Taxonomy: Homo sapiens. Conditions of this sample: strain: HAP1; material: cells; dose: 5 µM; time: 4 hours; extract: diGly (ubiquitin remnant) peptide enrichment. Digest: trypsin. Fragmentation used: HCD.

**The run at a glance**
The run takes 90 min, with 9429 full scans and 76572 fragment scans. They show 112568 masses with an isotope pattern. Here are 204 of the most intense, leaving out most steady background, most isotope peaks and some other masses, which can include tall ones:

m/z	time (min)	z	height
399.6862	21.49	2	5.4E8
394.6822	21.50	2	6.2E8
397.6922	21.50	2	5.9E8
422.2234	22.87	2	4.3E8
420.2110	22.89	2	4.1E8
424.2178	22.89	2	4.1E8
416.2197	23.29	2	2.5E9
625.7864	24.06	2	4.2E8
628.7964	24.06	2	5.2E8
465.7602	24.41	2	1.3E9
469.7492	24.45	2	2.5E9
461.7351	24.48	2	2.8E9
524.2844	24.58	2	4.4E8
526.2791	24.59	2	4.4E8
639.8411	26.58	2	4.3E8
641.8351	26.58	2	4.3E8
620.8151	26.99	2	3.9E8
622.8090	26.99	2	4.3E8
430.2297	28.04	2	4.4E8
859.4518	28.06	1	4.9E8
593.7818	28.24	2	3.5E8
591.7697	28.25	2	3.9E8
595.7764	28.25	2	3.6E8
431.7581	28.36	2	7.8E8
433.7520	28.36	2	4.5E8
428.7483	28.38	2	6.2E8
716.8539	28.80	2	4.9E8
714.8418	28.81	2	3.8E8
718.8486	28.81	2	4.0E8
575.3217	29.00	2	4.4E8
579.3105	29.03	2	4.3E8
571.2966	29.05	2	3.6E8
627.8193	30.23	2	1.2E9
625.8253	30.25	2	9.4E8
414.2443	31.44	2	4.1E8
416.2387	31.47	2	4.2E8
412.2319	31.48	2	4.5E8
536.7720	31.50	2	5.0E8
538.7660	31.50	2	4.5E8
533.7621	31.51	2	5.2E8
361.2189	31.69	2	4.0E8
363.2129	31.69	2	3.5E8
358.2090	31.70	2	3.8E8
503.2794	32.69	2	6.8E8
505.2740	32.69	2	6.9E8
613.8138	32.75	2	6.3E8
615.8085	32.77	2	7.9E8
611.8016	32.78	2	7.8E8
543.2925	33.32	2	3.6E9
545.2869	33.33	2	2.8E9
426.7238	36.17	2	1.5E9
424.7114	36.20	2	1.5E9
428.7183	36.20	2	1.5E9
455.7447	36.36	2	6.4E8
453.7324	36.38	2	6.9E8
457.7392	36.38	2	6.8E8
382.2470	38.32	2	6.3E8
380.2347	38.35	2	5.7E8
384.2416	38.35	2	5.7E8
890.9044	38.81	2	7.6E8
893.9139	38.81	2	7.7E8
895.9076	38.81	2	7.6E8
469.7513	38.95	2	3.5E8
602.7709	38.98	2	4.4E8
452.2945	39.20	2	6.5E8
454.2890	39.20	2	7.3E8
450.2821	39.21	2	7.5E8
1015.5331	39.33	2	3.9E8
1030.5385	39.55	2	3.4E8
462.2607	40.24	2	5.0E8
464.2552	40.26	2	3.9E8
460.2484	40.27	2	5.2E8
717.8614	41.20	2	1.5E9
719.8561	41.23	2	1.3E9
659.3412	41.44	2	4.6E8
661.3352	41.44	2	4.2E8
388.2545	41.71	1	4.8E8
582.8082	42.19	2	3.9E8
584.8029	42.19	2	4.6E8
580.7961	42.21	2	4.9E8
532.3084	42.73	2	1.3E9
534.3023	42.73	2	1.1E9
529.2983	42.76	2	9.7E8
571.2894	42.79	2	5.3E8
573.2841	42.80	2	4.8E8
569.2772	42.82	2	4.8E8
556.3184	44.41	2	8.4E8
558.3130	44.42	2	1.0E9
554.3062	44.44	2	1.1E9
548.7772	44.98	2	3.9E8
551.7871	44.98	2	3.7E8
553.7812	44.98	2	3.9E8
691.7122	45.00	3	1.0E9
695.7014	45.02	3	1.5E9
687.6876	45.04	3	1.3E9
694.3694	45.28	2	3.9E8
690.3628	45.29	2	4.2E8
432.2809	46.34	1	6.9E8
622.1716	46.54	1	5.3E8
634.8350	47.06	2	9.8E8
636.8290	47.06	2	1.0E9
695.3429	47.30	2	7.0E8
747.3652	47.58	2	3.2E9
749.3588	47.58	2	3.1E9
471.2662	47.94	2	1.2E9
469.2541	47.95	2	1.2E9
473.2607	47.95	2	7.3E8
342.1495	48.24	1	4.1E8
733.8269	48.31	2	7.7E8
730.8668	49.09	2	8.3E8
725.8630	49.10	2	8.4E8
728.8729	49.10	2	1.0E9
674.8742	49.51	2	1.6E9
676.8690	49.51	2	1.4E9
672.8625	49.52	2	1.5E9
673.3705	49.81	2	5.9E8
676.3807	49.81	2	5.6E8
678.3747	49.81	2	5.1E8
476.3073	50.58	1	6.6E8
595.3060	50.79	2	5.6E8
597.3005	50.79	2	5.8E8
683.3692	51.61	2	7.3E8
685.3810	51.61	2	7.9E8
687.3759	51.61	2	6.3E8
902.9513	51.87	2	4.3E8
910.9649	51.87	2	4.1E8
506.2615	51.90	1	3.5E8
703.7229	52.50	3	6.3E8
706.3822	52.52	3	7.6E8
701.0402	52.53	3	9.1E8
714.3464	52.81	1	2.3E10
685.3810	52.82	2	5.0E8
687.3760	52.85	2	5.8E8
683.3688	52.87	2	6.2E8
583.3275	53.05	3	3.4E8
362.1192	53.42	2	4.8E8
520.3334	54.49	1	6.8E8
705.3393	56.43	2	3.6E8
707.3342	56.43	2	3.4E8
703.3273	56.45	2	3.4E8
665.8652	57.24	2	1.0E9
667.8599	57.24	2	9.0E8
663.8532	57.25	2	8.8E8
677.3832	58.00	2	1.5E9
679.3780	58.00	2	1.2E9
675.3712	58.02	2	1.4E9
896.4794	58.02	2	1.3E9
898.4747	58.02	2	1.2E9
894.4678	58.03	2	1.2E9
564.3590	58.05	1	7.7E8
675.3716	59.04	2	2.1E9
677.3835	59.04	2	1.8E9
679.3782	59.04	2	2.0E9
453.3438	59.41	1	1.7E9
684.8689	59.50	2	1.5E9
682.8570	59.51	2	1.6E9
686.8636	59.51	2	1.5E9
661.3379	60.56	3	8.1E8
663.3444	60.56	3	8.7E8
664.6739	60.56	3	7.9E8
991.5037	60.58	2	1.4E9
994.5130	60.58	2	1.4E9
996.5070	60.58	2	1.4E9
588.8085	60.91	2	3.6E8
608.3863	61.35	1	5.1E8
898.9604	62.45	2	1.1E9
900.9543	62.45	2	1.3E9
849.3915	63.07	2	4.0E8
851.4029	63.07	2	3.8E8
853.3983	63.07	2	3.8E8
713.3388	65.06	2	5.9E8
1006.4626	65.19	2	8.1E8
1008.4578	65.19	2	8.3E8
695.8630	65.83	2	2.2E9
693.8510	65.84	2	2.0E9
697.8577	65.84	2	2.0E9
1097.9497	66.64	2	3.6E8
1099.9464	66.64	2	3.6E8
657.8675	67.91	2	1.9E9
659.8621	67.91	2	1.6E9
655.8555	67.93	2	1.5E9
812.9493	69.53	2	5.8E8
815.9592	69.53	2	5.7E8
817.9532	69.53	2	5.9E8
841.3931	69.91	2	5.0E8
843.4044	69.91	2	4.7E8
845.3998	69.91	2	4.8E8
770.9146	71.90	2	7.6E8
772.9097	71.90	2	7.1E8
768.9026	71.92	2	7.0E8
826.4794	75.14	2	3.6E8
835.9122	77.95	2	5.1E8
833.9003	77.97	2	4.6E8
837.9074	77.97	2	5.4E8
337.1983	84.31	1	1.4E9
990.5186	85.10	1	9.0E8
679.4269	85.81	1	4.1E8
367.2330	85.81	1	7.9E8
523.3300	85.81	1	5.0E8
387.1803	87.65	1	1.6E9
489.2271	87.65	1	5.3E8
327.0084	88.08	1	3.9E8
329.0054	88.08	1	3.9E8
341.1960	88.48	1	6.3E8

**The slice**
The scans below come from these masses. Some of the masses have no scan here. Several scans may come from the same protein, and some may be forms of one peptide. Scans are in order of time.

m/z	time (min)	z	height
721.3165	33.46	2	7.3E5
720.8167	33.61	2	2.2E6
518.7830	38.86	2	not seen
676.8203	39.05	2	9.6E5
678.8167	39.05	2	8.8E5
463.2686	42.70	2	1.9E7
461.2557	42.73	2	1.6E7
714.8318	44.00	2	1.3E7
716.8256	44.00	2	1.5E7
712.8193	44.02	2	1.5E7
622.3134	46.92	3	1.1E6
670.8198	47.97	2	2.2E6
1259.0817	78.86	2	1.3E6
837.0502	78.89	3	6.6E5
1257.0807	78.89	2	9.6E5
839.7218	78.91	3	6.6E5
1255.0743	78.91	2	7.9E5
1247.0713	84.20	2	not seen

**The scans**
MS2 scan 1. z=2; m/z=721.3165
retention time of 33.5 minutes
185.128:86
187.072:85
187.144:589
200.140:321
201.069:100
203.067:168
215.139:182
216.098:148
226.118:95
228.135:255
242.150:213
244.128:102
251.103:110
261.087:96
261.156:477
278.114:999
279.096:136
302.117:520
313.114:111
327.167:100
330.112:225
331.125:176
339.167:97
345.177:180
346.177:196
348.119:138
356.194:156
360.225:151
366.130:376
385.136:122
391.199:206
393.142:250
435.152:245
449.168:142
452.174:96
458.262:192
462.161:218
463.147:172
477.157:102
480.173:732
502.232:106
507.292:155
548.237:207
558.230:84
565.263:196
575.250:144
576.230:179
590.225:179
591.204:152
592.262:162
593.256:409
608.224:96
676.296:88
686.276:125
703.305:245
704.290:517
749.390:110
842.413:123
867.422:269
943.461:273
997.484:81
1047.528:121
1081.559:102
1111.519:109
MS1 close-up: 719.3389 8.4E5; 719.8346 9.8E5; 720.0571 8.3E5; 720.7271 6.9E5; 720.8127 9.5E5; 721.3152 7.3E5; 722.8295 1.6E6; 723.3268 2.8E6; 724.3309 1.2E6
Ions assigned:
244.128  y(2)-NH3
261.156  y(2)
302.117  a(2)
330.112  b(2)
360.225  y(3)
507.292  y(4)
749.390  y(6)
997.484  y(8)
1047.528  y(9)-CH4SO
1111.519  y(9)
Call: TC[+125.0477]NTM[+15.9949]NQFVNK with an M+1 precursor, probability 0.75
Protein: COP9 signalosome complex subunit 6 (COPS6, Q7L5N1), if the peptide is right

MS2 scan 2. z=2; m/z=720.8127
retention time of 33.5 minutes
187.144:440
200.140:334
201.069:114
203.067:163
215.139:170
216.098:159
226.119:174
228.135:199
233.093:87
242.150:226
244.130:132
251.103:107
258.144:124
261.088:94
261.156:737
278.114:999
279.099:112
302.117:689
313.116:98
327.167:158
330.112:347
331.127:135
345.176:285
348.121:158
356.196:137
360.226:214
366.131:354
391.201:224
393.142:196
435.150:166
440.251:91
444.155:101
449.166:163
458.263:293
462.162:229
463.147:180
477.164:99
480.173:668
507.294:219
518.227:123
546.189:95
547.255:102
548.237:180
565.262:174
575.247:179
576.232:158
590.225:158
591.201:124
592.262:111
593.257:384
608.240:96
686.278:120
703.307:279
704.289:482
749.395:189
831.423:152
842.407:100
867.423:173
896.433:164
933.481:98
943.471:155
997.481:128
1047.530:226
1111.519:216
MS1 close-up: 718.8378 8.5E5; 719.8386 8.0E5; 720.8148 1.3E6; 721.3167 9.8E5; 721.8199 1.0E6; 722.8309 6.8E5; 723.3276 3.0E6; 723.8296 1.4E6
Ions assigned:
244.130  y(2)-NH3
261.156  y(2)
302.117  a(2)
330.112  b(2)
360.226  y(3)
444.155  b(3)
507.294  y(4)
547.255  y(9)-H2O++
749.395  y(6)
896.433  y(7)
933.481  y(8)-CH4SO
997.481  y(8)
1047.530  y(9)-CH4SO
1111.519  y(9)
Call: TC[+125.0477]NTM[+15.9949]NQFVNK, probability 0.90
Protein: COP9 signalosome complex subunit 6 (COPS6, Q7L5N1)

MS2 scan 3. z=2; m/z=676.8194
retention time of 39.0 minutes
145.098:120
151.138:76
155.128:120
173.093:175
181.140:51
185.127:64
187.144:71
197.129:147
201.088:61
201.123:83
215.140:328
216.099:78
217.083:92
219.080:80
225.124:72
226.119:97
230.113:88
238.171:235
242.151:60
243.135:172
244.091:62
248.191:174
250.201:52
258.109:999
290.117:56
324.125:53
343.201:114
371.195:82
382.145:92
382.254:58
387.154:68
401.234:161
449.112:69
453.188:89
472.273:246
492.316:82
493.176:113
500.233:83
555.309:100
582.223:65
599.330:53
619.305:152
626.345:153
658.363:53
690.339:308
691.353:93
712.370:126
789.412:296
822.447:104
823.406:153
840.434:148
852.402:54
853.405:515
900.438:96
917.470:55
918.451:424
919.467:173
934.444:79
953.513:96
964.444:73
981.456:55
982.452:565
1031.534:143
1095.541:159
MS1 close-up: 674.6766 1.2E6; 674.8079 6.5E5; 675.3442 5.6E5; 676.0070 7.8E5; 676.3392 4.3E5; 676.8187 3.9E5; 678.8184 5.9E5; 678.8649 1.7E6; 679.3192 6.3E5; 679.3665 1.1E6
Ions assigned:
151.138  y(1)
173.093  internal-AE-CO
201.088  internal-AE
215.140  internal-EI-CO
219.080  internal-AM[Oxidation]
225.124  internal-EI-H2O
230.113  a(3)
238.171  y(2)
243.135  internal-EI
258.109  b(3)
290.117  internal-AM[Oxidation]A
343.201  a(4)
371.195  b(4)
382.145  internal-YAM[Oxidation]
401.234  y(3)
472.273  y(4)
500.233  b(5)
555.309  y(5)-CH4SO
619.305  y(5)
626.345  y(6)-CH4SO
690.339  y(6)
789.412  y(7)-CH4SO
853.405  y(7)
918.451  y(8)-CH4SO
964.444  y(8)-H2O
982.452  y(8)
1031.534  y(9)-CH4SO
1095.541  y(9)
Call: GAEIEYAM[Oxidation]AYSK[Label:2H(4)], probability 0.99
Protein: Myeloid-derived growth factor (MYDGF, Q969H8)

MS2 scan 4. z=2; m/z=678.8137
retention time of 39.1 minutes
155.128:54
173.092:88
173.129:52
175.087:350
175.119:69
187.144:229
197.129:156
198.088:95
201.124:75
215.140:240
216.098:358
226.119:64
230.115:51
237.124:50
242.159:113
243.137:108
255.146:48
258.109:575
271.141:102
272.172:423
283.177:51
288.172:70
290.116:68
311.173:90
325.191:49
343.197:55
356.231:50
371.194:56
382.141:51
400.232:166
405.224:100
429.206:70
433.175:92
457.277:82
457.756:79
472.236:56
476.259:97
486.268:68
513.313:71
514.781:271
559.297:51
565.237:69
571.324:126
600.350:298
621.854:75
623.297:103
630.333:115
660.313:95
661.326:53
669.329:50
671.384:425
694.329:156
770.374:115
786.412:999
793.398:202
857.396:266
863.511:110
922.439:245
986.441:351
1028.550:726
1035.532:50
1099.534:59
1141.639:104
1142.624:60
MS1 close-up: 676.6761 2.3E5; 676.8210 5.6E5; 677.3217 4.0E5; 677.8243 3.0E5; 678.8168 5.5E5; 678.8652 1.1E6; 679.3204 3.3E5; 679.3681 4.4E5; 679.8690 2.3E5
Relative to scan 3, this peptide measures about 3.99 Da heavier. Shared peaks include scan 3's b(3) and b(4). Shifted by that mass: that scan's y(1) to 155.128, y(2) to 242.159, y(3) to 405.224, y(4) to 476.259, y(5) to 623.297.
Ions assigned:
155.128  y(1)
230.115  a(3)
242.159  y(2)
258.109  b(3)
290.116  internal-AM[Oxidation]A
343.197  a(4)
371.194  b(4)
382.141  internal-YAM[Oxidation]
405.224  y(3)
429.206  y(7)++
476.259  y(4)
559.297  y(5)-CH4SO
623.297  y(5)
630.333  y(6)-CH4SO
694.329  y(6)
793.398  y(7)-CH4SO
857.396  y(7)
922.439  y(8)-CH4SO
986.441  y(8)
1035.532  y(9)-CH4SO
1099.534  y(9)
Call: GAEIEYAM[Oxidation]AYSK[Label:13C(6)15N(2)], probability 0.99
Protein: Myeloid-derived growth factor (MYDGF, Q969H8)

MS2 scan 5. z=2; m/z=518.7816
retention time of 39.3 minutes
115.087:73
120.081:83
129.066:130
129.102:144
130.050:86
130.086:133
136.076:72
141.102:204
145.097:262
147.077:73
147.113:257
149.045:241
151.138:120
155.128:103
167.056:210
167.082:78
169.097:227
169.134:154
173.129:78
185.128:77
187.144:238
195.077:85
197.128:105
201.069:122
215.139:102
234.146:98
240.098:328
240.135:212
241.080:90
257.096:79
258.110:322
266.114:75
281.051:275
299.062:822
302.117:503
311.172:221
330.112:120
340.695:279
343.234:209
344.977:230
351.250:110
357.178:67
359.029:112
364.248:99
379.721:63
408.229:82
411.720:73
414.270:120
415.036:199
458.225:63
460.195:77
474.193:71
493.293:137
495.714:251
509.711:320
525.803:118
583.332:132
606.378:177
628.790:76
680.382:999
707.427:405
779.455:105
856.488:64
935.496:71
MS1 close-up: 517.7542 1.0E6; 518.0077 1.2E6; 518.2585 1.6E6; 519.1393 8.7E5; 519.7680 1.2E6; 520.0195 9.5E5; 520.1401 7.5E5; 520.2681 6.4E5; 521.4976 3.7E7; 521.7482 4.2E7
Ions assigned: no assignments
Call: no peptide assigned

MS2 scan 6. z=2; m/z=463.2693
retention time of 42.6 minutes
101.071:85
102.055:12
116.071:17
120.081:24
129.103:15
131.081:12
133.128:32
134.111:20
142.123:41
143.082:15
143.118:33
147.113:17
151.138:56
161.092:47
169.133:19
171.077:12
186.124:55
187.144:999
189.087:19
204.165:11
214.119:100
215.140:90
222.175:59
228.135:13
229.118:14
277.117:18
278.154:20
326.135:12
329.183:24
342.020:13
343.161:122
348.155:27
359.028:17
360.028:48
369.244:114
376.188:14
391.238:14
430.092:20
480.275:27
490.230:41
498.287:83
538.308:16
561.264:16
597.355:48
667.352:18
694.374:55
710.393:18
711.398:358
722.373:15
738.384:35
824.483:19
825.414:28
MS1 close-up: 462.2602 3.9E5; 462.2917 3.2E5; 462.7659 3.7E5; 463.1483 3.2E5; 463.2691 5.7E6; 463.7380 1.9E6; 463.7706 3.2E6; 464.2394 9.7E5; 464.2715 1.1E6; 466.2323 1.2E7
Ions assigned:
102.055  Imm-E
120.081  Imm-F
133.128  y(1)-H2O
134.111  y(1)-NH3
151.138  y(1)
186.124  internal-NV-CO
187.144  a(2)
204.165  y(2)-H2O
214.119  internal-NV
215.140  b(2)
222.175  y(2)
228.135  internal-IN
229.118  internal-VE
277.117  internal-EF
329.183  b(3)
343.161  internal-NVE
348.155  internal-EFA
369.244  y(3)
376.188  internal-VEF
480.275  y(4)-H2O
490.230  internal-NVEF
498.287  y(4)
597.355  y(5)
694.374  y(6)-NH3
711.398  y(6)
824.483  y(7)
Call: TINVEFAK[Label:2H(4)], probability 0.99
Protein: RNA-binding protein 10 (RBM10, P98175)

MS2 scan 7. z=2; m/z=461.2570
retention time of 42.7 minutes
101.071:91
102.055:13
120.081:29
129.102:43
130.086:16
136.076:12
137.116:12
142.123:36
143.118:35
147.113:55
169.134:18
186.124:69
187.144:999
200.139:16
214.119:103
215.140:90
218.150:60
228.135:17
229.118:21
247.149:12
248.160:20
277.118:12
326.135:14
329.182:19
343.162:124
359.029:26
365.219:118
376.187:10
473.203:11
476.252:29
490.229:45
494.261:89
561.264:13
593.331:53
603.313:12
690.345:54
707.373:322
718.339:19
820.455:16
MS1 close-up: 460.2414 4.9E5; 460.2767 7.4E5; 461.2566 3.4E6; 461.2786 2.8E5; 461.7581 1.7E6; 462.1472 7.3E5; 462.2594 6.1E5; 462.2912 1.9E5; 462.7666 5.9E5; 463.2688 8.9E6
Relative to scan 6, the neutral mass is about 4.02 Da lighter. Shared peaks include scan 6's b(2) and b(3). Shifted by that mass: scan 6's y(1) to 147.113, y(2) to 218.150, y(3) to 365.219, y(4) to 494.261, y(5) to 593.331.
Ions assigned:
102.055  Imm-E
120.081  Imm-F
129.102  y(1)-H2O
130.086  y(1)-NH3
147.113  y(1)
186.124  internal-NV-CO
187.144  a(2)
200.139  y(2)-H2O
214.119  internal-NV
215.140  b(2)
218.150  y(2)
228.135  internal-IN
229.118  internal-VE
277.118  internal-EF
329.182  b(3)
343.162  internal-NVE
365.219  y(3)
376.187  internal-VEF
476.252  y(4)-H2O
490.229  internal-NVEF
494.261  y(4)
593.331  y(5)
690.345  y(6)-NH3
707.373  y(6)
820.455  y(7)
Call: TINVEFAK, probability 0.99
Protein: RNA-binding protein 10 (RBM10, P98175)

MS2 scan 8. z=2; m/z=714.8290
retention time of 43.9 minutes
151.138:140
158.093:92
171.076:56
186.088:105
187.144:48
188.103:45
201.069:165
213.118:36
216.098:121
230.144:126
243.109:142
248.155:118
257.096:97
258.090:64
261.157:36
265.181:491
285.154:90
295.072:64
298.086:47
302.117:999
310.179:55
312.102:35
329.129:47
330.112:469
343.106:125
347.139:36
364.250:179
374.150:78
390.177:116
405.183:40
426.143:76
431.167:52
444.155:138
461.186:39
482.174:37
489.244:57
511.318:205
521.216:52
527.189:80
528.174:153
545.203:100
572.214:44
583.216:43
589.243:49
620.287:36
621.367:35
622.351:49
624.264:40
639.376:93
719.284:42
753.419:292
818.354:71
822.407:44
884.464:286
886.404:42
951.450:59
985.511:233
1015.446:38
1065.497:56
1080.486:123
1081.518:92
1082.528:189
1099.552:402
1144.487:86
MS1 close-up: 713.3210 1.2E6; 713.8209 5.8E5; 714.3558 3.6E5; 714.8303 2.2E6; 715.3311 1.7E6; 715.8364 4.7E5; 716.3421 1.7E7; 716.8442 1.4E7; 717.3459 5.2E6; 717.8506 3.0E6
Against scan 2, the neutral mass is about 11.97 Da lighter. The peaks in common include scan 2's b(2) and b(3). Shifted by that mass: that scan's y(7) to 884.464, y(8) to 985.511, y(9) to 1099.552.
Ions assigned:
151.138  y(1)
188.103  internal-NT-CO
216.098  internal-NT
243.109  internal-NQ
248.155  y(2)-NH3
265.181  y(2)
302.117  a(2)
312.102  b(2)-H2O
329.129  internal-NTM-H2O
330.112  b(2)
343.106  internal-C[+125.0477]N
347.139  internal-NTM
364.250  y(3)
374.150  internal-MNQ
390.177  internal-NQF
426.143  b(3)-H2O
444.155  b(3)
489.244  internal-NQFV
511.318  y(4)
521.216  internal-MNQF
527.189  b(4)-H2O
528.174  b(4)-NH3
545.203  b(4)
622.351  y(5)-NH3
639.376  y(5)
753.419  y(6)
884.464  y(7)
985.511  y(8)
1082.528  y(9)-NH3
1099.552  y(9)
Call: TC[+125.0477]NTMNQFVNK[+4.0251], probability 0.90
Protein: COP9 signalosome complex subunit 6 (COPS6, Q7L5N1)

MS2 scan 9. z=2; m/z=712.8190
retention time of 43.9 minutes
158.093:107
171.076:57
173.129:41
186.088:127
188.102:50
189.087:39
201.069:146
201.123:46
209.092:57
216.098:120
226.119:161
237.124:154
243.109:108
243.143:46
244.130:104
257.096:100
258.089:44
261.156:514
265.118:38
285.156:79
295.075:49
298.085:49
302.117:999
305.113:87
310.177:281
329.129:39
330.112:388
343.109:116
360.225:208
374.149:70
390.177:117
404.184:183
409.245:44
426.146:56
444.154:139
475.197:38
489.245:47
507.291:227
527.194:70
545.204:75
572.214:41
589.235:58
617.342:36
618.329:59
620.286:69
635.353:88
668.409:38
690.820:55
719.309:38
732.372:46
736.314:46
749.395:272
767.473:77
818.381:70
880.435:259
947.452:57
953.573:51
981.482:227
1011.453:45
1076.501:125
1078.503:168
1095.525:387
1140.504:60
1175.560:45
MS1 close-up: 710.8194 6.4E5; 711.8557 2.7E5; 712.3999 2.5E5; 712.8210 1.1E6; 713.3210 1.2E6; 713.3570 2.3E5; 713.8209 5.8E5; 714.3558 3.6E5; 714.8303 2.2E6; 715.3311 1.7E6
Against scan 8, this peptide measures about 4.02 Da lighter. The peaks in common include scan 8's b(2), b(3) and b(4). Moved by the same mass: that scan's y(2) to 261.156, y(3) to 360.225, y(4) to 507.291, y(5) to 635.353, y(6) to 749.395.
Ions assigned:
188.102  internal-NT-CO
216.098  internal-NT
243.109  internal-NQ
243.143  y(2)-H2O
244.130  y(2)-NH3
261.156  y(2)
302.117  a(2)
330.112  b(2)
343.109  internal-C[+125.0477]N
360.225  y(3)
374.149  internal-MNQ
390.177  internal-NQF
426.146  b(3)-H2O
444.154  b(3)
475.197  internal-TMNQ
489.245  internal-NQFV
507.291  y(4)
527.194  b(4)-H2O
545.204  b(4)
618.329  y(5)-NH3
635.353  y(5)
732.372  y(6)-NH3
749.395  y(6)
880.435  y(7)
981.482  y(8)
1078.503  y(9)-NH3
1095.525  y(9)
Call: TC[+125.0477]NTMNQFVNK, probability 0.90
Protein: COP9 signalosome complex subunit 6 (COPS6, Q7L5N1)

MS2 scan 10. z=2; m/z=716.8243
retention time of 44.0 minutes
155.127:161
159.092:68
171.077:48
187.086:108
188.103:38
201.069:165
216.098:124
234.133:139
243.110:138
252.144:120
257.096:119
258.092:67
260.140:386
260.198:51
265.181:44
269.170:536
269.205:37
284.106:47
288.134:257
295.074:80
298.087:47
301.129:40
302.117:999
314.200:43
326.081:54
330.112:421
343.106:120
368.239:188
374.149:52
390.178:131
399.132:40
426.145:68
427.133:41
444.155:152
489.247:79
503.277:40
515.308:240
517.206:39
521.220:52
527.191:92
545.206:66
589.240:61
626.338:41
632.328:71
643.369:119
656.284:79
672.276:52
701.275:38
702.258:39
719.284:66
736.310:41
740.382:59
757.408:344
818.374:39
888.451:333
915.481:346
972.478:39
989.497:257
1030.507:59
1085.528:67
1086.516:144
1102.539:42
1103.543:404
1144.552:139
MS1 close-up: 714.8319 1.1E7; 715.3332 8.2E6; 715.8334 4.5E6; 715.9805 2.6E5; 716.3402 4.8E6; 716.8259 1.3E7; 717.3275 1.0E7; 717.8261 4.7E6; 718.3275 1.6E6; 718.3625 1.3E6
Relative to scan 9, the neutral mass is about 8.01 Da heavier. The peaks in common include scan 9's b(2), b(3) and b(4). Shifted by that mass: scan 9's y(2) to 269.170, y(3) to 368.239, y(4) to 515.308, y(5) to 643.369, y(6) to 757.408.
Ions assigned:
155.127  y(1)
188.103  internal-NT-CO
216.098  internal-NT
243.110  internal-NQ
252.144  y(2)-NH3
269.170  y(2)
302.117  a(2)
330.112  b(2)
343.106  internal-C[+125.0477]N
368.239  y(3)
374.149  internal-MNQ
390.178  internal-NQF
426.145  b(3)-H2O
427.133  b(3)-NH3
444.155  b(3)
489.247  internal-NQFV
515.308  y(4)
517.206  a(4)
521.220  internal-MNQF
527.191  b(4)-H2O
545.206  b(4)
626.338  y(5)-NH3
643.369  y(5)
740.382  y(6)-NH3
757.408  y(6)
888.451  y(7)
972.478  y(8)-NH3
989.497  y(8)
1085.528  y(9)-H2O
1086.516  y(9)-NH3
1103.543  y(9)
Call: TC[+125.0477]NTMNQFVNK[+8.0142], probability 0.90
Protein: COP9 signalosome complex subunit 6 (COPS6, Q7L5N1)

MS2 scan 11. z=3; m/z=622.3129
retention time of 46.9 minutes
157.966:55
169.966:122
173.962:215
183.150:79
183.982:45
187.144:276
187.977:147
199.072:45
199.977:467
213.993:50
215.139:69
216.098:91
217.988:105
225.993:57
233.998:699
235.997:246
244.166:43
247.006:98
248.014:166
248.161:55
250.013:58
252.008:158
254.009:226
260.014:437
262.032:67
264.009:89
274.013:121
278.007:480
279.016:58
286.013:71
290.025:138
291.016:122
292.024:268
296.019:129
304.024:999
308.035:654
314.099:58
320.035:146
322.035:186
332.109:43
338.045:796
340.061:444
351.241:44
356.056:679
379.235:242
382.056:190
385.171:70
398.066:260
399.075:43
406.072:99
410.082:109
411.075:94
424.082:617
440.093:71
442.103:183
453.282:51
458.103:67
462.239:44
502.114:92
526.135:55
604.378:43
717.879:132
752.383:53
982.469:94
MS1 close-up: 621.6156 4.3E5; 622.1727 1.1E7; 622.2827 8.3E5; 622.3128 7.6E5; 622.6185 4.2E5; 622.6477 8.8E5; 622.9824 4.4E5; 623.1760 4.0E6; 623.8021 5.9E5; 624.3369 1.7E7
Ions assigned:
199.072  b(2)-H2O
314.099  b(3)-H2O
332.109  b(3)
717.879  y(11)++
752.383  b(7)-NH3
982.469  b(9)-NH3
Call: ESDVPLKTEEFEVTK[GG], probability 0.40; or ESDVPLK[GG]TEEFEVTK, probability 0.15
Protein: Myeloid-derived growth factor (MYDGF, Q969H8), if the peptide is right

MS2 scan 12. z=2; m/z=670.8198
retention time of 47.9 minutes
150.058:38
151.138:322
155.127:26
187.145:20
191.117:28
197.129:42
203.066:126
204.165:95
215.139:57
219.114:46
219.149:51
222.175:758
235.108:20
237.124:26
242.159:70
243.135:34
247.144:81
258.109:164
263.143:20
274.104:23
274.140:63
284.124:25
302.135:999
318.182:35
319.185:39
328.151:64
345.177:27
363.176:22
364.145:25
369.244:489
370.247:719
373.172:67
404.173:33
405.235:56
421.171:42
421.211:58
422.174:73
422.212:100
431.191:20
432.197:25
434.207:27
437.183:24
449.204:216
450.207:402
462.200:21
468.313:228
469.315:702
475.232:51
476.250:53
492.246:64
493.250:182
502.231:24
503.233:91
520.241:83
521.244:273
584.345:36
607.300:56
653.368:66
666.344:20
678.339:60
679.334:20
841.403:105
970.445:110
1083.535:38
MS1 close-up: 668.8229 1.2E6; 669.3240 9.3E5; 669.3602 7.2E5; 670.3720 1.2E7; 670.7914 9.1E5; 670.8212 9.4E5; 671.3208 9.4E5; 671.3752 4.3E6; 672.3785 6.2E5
Relative to scan 4, the neutral mass is about 15.99 Da lighter. Recurring here: that scan's b(3), y(1) and y(2). Moved by the same mass: scan 4's y(5) to 607.300, y(6) to 678.339, y(7) to 841.403, y(8) to 970.445, y(9) to 1083.535.
Ions assigned:
155.127  y(1)
242.159  y(2)
258.109  b(3)
607.300  y(5)
678.339  y(6)
841.403  y(7)
970.445  y(8)
1083.535  y(9)
Call: GAEIEYAMAYSK[Label:13C(6)15N(2)], probability 0.80
Protein: Myeloid-derived growth factor (MYDGF, Q969H8), if the peptide is right

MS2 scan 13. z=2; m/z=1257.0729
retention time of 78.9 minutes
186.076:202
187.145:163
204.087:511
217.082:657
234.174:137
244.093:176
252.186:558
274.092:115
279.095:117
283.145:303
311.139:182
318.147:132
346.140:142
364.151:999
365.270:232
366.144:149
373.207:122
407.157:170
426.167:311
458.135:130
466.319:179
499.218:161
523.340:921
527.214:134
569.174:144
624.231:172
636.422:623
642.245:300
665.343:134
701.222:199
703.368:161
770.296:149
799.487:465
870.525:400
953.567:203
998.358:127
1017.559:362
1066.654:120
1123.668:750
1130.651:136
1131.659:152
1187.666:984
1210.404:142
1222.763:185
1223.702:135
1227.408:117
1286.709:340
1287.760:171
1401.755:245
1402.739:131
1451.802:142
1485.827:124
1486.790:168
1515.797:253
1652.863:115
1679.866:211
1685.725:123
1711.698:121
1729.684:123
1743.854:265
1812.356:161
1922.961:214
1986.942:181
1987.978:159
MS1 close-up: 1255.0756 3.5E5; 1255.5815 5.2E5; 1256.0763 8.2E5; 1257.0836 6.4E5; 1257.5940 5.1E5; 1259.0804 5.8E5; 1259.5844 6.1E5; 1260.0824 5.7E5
Ions assigned:
217.082  b(2)
234.174  y(2)-H2O
244.093  internal-DQ
252.186  y(2)
279.095  internal-YD
283.145  internal-FY-CO
311.139  internal-FY
318.147  internal-GLM[+15.9949]
346.140  b(3)-H2O
364.151  b(3)
365.270  y(3)
373.207  internal-GTIT
407.157  internal-YDQ
426.167  internal-DFY
458.135  internal-C[+125.0477]ND
466.319  y(4)
499.218  a(4)
523.340  y(5)
527.214  b(4)
624.231  b(5)-H2O
636.422  y(6)
642.245  b(5)
770.296  b(6)
799.487  y(7)
870.525  y(8)
953.567  y(9)-CH4SO
998.358  b(7)
1017.559  y(9)
1123.668  y(11)-CH4SO
1130.651  y(10)
1131.659  y(10) M+1
1187.666  y(11)
1210.404  b(9)-NH3
1401.755  y(13)
1451.802  y(14)-CH4SO
1515.797  y(14)
1679.866  y(15)-CH4SO
1743.854  y(15)
1986.942  y(17)
Call: TDFYDQC[+125.0477]NDVGLM[+15.9949]AYLGTITK[+4.0251], probability 0.90
Protein: COP9 signalosome complex subunit 6 (COPS6, Q7L5N1)

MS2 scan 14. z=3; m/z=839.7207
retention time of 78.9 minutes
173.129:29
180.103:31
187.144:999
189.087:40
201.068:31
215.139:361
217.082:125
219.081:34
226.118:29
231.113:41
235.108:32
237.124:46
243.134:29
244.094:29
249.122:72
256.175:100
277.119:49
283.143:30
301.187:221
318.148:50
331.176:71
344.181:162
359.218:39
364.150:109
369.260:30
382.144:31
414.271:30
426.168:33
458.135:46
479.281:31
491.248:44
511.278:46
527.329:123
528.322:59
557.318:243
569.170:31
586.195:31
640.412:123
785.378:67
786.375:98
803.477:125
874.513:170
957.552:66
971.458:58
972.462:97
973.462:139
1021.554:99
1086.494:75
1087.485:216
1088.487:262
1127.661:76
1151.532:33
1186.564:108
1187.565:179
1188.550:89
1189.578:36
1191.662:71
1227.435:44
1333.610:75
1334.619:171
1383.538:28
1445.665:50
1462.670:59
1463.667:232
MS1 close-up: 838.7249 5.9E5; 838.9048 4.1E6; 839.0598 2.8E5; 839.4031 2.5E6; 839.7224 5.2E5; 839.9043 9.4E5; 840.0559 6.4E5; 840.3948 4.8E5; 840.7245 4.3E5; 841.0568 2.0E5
Compared with scan 13, the neutral mass is about 4.01 Da heavier. Recurring here: scan 13's b(2) and b(3). Shifted by that mass: scan 13's y(7) to 803.477, y(9) to 1021.554, y(11) to 1191.662.
Ions assigned:
189.087  a(2)
217.082  b(2)
256.175  y(2)
364.150  b(3)
369.260  y(3)
479.281  y(9)-CH4SO++
511.278  y(9)++
527.329  y(5)
640.412  y(6)
803.477  y(7)
874.513  y(8)
957.552  y(9)-CH4SO
1021.554  y(9)
1127.661  y(11)-CH4SO
1191.662  y(11)
1227.435  b(9)
Call: TDFYDQC[+125.0477]NDVGLM[+15.9949]AYLGTITK[+8.0142], probability 0.90
Protein: COP9 signalosome complex subunit 6 (COPS6, Q7L5N1)

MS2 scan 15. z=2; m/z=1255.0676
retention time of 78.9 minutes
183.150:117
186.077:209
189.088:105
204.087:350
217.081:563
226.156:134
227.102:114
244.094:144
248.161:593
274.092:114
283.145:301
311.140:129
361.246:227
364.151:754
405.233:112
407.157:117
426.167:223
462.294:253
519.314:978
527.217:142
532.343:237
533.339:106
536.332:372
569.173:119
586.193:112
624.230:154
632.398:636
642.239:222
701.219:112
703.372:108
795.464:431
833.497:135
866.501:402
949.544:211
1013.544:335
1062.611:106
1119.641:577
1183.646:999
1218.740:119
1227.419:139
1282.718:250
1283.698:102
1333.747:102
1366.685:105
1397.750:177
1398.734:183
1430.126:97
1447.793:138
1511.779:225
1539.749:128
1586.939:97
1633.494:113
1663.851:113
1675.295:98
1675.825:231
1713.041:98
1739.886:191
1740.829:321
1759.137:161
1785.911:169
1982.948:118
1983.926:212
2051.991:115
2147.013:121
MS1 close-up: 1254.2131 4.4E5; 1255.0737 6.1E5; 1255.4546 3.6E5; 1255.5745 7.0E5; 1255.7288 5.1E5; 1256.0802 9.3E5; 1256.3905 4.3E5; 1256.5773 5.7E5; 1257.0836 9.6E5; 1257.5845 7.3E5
Against scan 13, the neutral mass is about 4.01 Da lighter. The peaks in common include scan 13's b(2), b(3), b(4) and b(5). Moved by the same mass: scan 13's y(6) to 632.398, y(7) to 795.464, y(8) to 866.501, y(9) to 1013.544, y(11) to 1183.646.
Ions assigned:
189.088  a(2)
217.081  b(2)
244.094  internal-DQ
248.161  y(2)
283.145  internal-FY-CO
311.140  internal-FY
361.246  y(3)
364.151  b(3)
407.157  internal-YDQ
426.167  internal-DFY
462.294  y(4)
519.314  y(5)
527.217  b(4)
586.193  internal-DQC[+125.0477]N
624.230  b(5)-H2O
632.398  y(6)
642.239  b(5)
795.464  y(7)
866.501  y(8)
949.544  y(9)-CH4SO
1013.544  y(9)
1119.641  y(11)-CH4SO
1183.646  y(11)
1227.419  b(9)
1282.718  y(12)
1333.747  y(13)-CH4SO
1397.750  y(13)
1447.793  y(14)-CH4SO
1511.779  y(14)
1982.948  y(17)
Call: TDFYDQC[+125.0477]NDVGLM[+15.9949]AYLGTITK, probability 0.90
Protein: COP9 signalosome complex subunit 6 (COPS6, Q7L5N1)

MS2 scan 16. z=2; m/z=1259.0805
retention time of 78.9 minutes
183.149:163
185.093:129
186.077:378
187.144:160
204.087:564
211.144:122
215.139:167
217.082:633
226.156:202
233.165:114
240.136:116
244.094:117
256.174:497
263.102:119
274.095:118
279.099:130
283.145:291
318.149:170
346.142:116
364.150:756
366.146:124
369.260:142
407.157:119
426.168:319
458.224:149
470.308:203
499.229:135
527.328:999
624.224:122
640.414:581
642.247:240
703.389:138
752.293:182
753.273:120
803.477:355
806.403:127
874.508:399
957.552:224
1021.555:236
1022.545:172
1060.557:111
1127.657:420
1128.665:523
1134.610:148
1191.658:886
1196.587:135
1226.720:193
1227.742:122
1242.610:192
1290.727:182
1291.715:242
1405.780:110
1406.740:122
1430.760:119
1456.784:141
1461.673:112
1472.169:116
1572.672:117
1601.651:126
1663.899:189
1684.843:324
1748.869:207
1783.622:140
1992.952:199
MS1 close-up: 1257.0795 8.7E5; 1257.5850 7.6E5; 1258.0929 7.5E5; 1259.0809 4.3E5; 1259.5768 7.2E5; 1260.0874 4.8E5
The same neutral mass as scan 14, at another charge and at about the same time. The peaks in common include that scan's y(2), y(3), y(5), y(6), y(7), y(8), y(9) and y(11).
Ions assigned:
187.144  internal-TI-CO
215.139  internal-TI
217.082  b(2)
244.094  internal-DQ
256.174  y(2)
263.102  internal-DF
279.099  internal-YD
318.149  internal-GLM[+15.9949]
346.142  b(3)-H2O
364.150  b(3)
369.260  y(3)
407.157  internal-YDQ
426.168  internal-DFY
470.308  y(4)
527.328  y(5)
624.224  b(5)-H2O
640.414  y(6)
642.247  b(5)
703.389  y(13)++
752.293  b(6)-H2O
753.273  b(6)-NH3
803.477  y(7)
874.508  y(8)
957.552  y(9)-CH4SO
1021.555  y(9)
1127.657  y(11)-CH4SO
1128.665  y(11)-CH4SO M+1
1191.658  y(11)
1226.720  y(12)-CH4SO
1290.727  y(12)
Call: TDFYDQC[+125.0477]NDVGLM[+15.9949]AYLGTITK[+8.0142], probability 0.90
Protein: COP9 signalosome complex subunit 6 (COPS6, Q7L5N1)

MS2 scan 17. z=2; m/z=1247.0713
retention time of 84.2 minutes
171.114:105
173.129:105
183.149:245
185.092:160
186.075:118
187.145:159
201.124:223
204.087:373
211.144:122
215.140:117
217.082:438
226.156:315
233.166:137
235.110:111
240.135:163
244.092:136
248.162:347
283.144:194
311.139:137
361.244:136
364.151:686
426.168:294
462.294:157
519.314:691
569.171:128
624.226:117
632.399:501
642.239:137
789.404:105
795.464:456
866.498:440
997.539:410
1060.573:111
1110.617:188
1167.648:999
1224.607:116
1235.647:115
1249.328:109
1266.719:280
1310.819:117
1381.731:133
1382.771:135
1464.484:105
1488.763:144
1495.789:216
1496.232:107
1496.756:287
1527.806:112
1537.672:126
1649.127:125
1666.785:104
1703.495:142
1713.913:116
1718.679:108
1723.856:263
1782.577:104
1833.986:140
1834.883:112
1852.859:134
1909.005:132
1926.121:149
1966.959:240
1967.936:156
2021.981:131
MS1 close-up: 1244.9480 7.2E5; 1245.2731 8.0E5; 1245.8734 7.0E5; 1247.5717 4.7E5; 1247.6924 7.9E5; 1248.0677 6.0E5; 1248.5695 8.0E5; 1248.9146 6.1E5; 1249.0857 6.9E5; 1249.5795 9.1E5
Compared with scan 15, this peptide measures about 15.99 Da lighter. Shared peaks include scan 15's b(5), y(2), y(3), y(4), y(5), y(6), y(7) and y(8). Moved by the same mass: that scan's y(9) to 997.539, y(11) to 1167.648, y(12) to 1266.719, y(13) to 1381.731, y(14) to 1495.789.
Ions assigned:
171.114  internal-GL
187.145  internal-TI-CO
215.140  internal-TI
217.082  b(2)
235.110  internal-AY
244.092  internal-DQ
248.162  y(2)
283.144  internal-FY-CO
311.139  internal-FY
361.244  y(3)
364.151  b(3)
426.168  internal-DFY
462.294  y(4)
519.314  y(5)
624.226  b(5)-H2O
632.399  y(6)
642.239  b(5)
795.464  y(7)
866.498  y(8)
997.539  y(9)
1110.617  y(10)
1167.648  y(11)
1266.719  y(12)
1381.731  y(13)
1495.789  y(14)
1723.856  y(15)
1834.883  y(16)-NH3
Call: TDFYDQC[+125.0477]NDVGLMAYLGTITK, probability 0.90
Protein: COP9 signalosome complex subunit 6 (COPS6, Q7L5N1)

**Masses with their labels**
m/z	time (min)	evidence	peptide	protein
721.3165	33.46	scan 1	TC[+125.0477]NTM[+15.9949]NQFVNK with an M+1 precursor (uncertain)	COPS6, if the peptide is right
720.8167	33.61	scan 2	TC[+125.0477]NTM[+15.9949]NQFVNK	COPS6
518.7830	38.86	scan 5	no label	-
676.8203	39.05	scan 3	GAEIEYAM[Oxidation]AYSK[Label:2H(4)]	MYDGF
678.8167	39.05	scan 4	GAEIEYAM[Oxidation]AYSK[Label:13C(6)15N(2)]	MYDGF
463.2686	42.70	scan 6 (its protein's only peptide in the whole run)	TINVEFAK[Label:2H(4)]	RBM10 (rests on one peptide)
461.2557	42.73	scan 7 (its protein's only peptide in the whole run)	TINVEFAK	RBM10 (rests on one peptide)
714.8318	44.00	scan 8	TC[+125.0477]NTMNQFVNK[+4.0251]	COPS6
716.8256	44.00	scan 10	TC[+125.0477]NTMNQFVNK[+8.0142]	COPS6
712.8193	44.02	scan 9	TC[+125.0477]NTMNQFVNK	COPS6
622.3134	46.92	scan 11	ESDVPLKTEEFEVTK[GG] (only a guess)	MYDGF, if the peptide is right
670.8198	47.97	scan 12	GAEIEYAMAYSK[Label:13C(6)15N(2)] (uncertain)	MYDGF, if the peptide is right
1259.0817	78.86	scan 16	TDFYDQC[+125.0477]NDVGLM[+15.9949]AYLGTITK[+8.0142]	COPS6
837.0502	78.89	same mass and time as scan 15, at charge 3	TDFYDQC[+125.0477]NDVGLM[+15.9949]AYLGTITK	COPS6
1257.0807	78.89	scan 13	TDFYDQC[+125.0477]NDVGLM[+15.9949]AYLGTITK[+4.0251]	COPS6
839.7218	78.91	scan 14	TDFYDQC[+125.0477]NDVGLM[+15.9949]AYLGTITK[+8.0142]	COPS6
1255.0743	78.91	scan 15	TDFYDQC[+125.0477]NDVGLM[+15.9949]AYLGTITK	COPS6
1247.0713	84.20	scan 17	TDFYDQC[+125.0477]NDVGLMAYLGTITK	COPS6

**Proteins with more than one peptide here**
- Scans 2, 8, 9, 10, 13, 14, 15, 16 and 17: 2 peptides of COP9 signalosome complex subunit 6 (COPS6, Q7L5N1). These scans cover residues 277-308 of its 327 residues. Scan 1 may belong here too.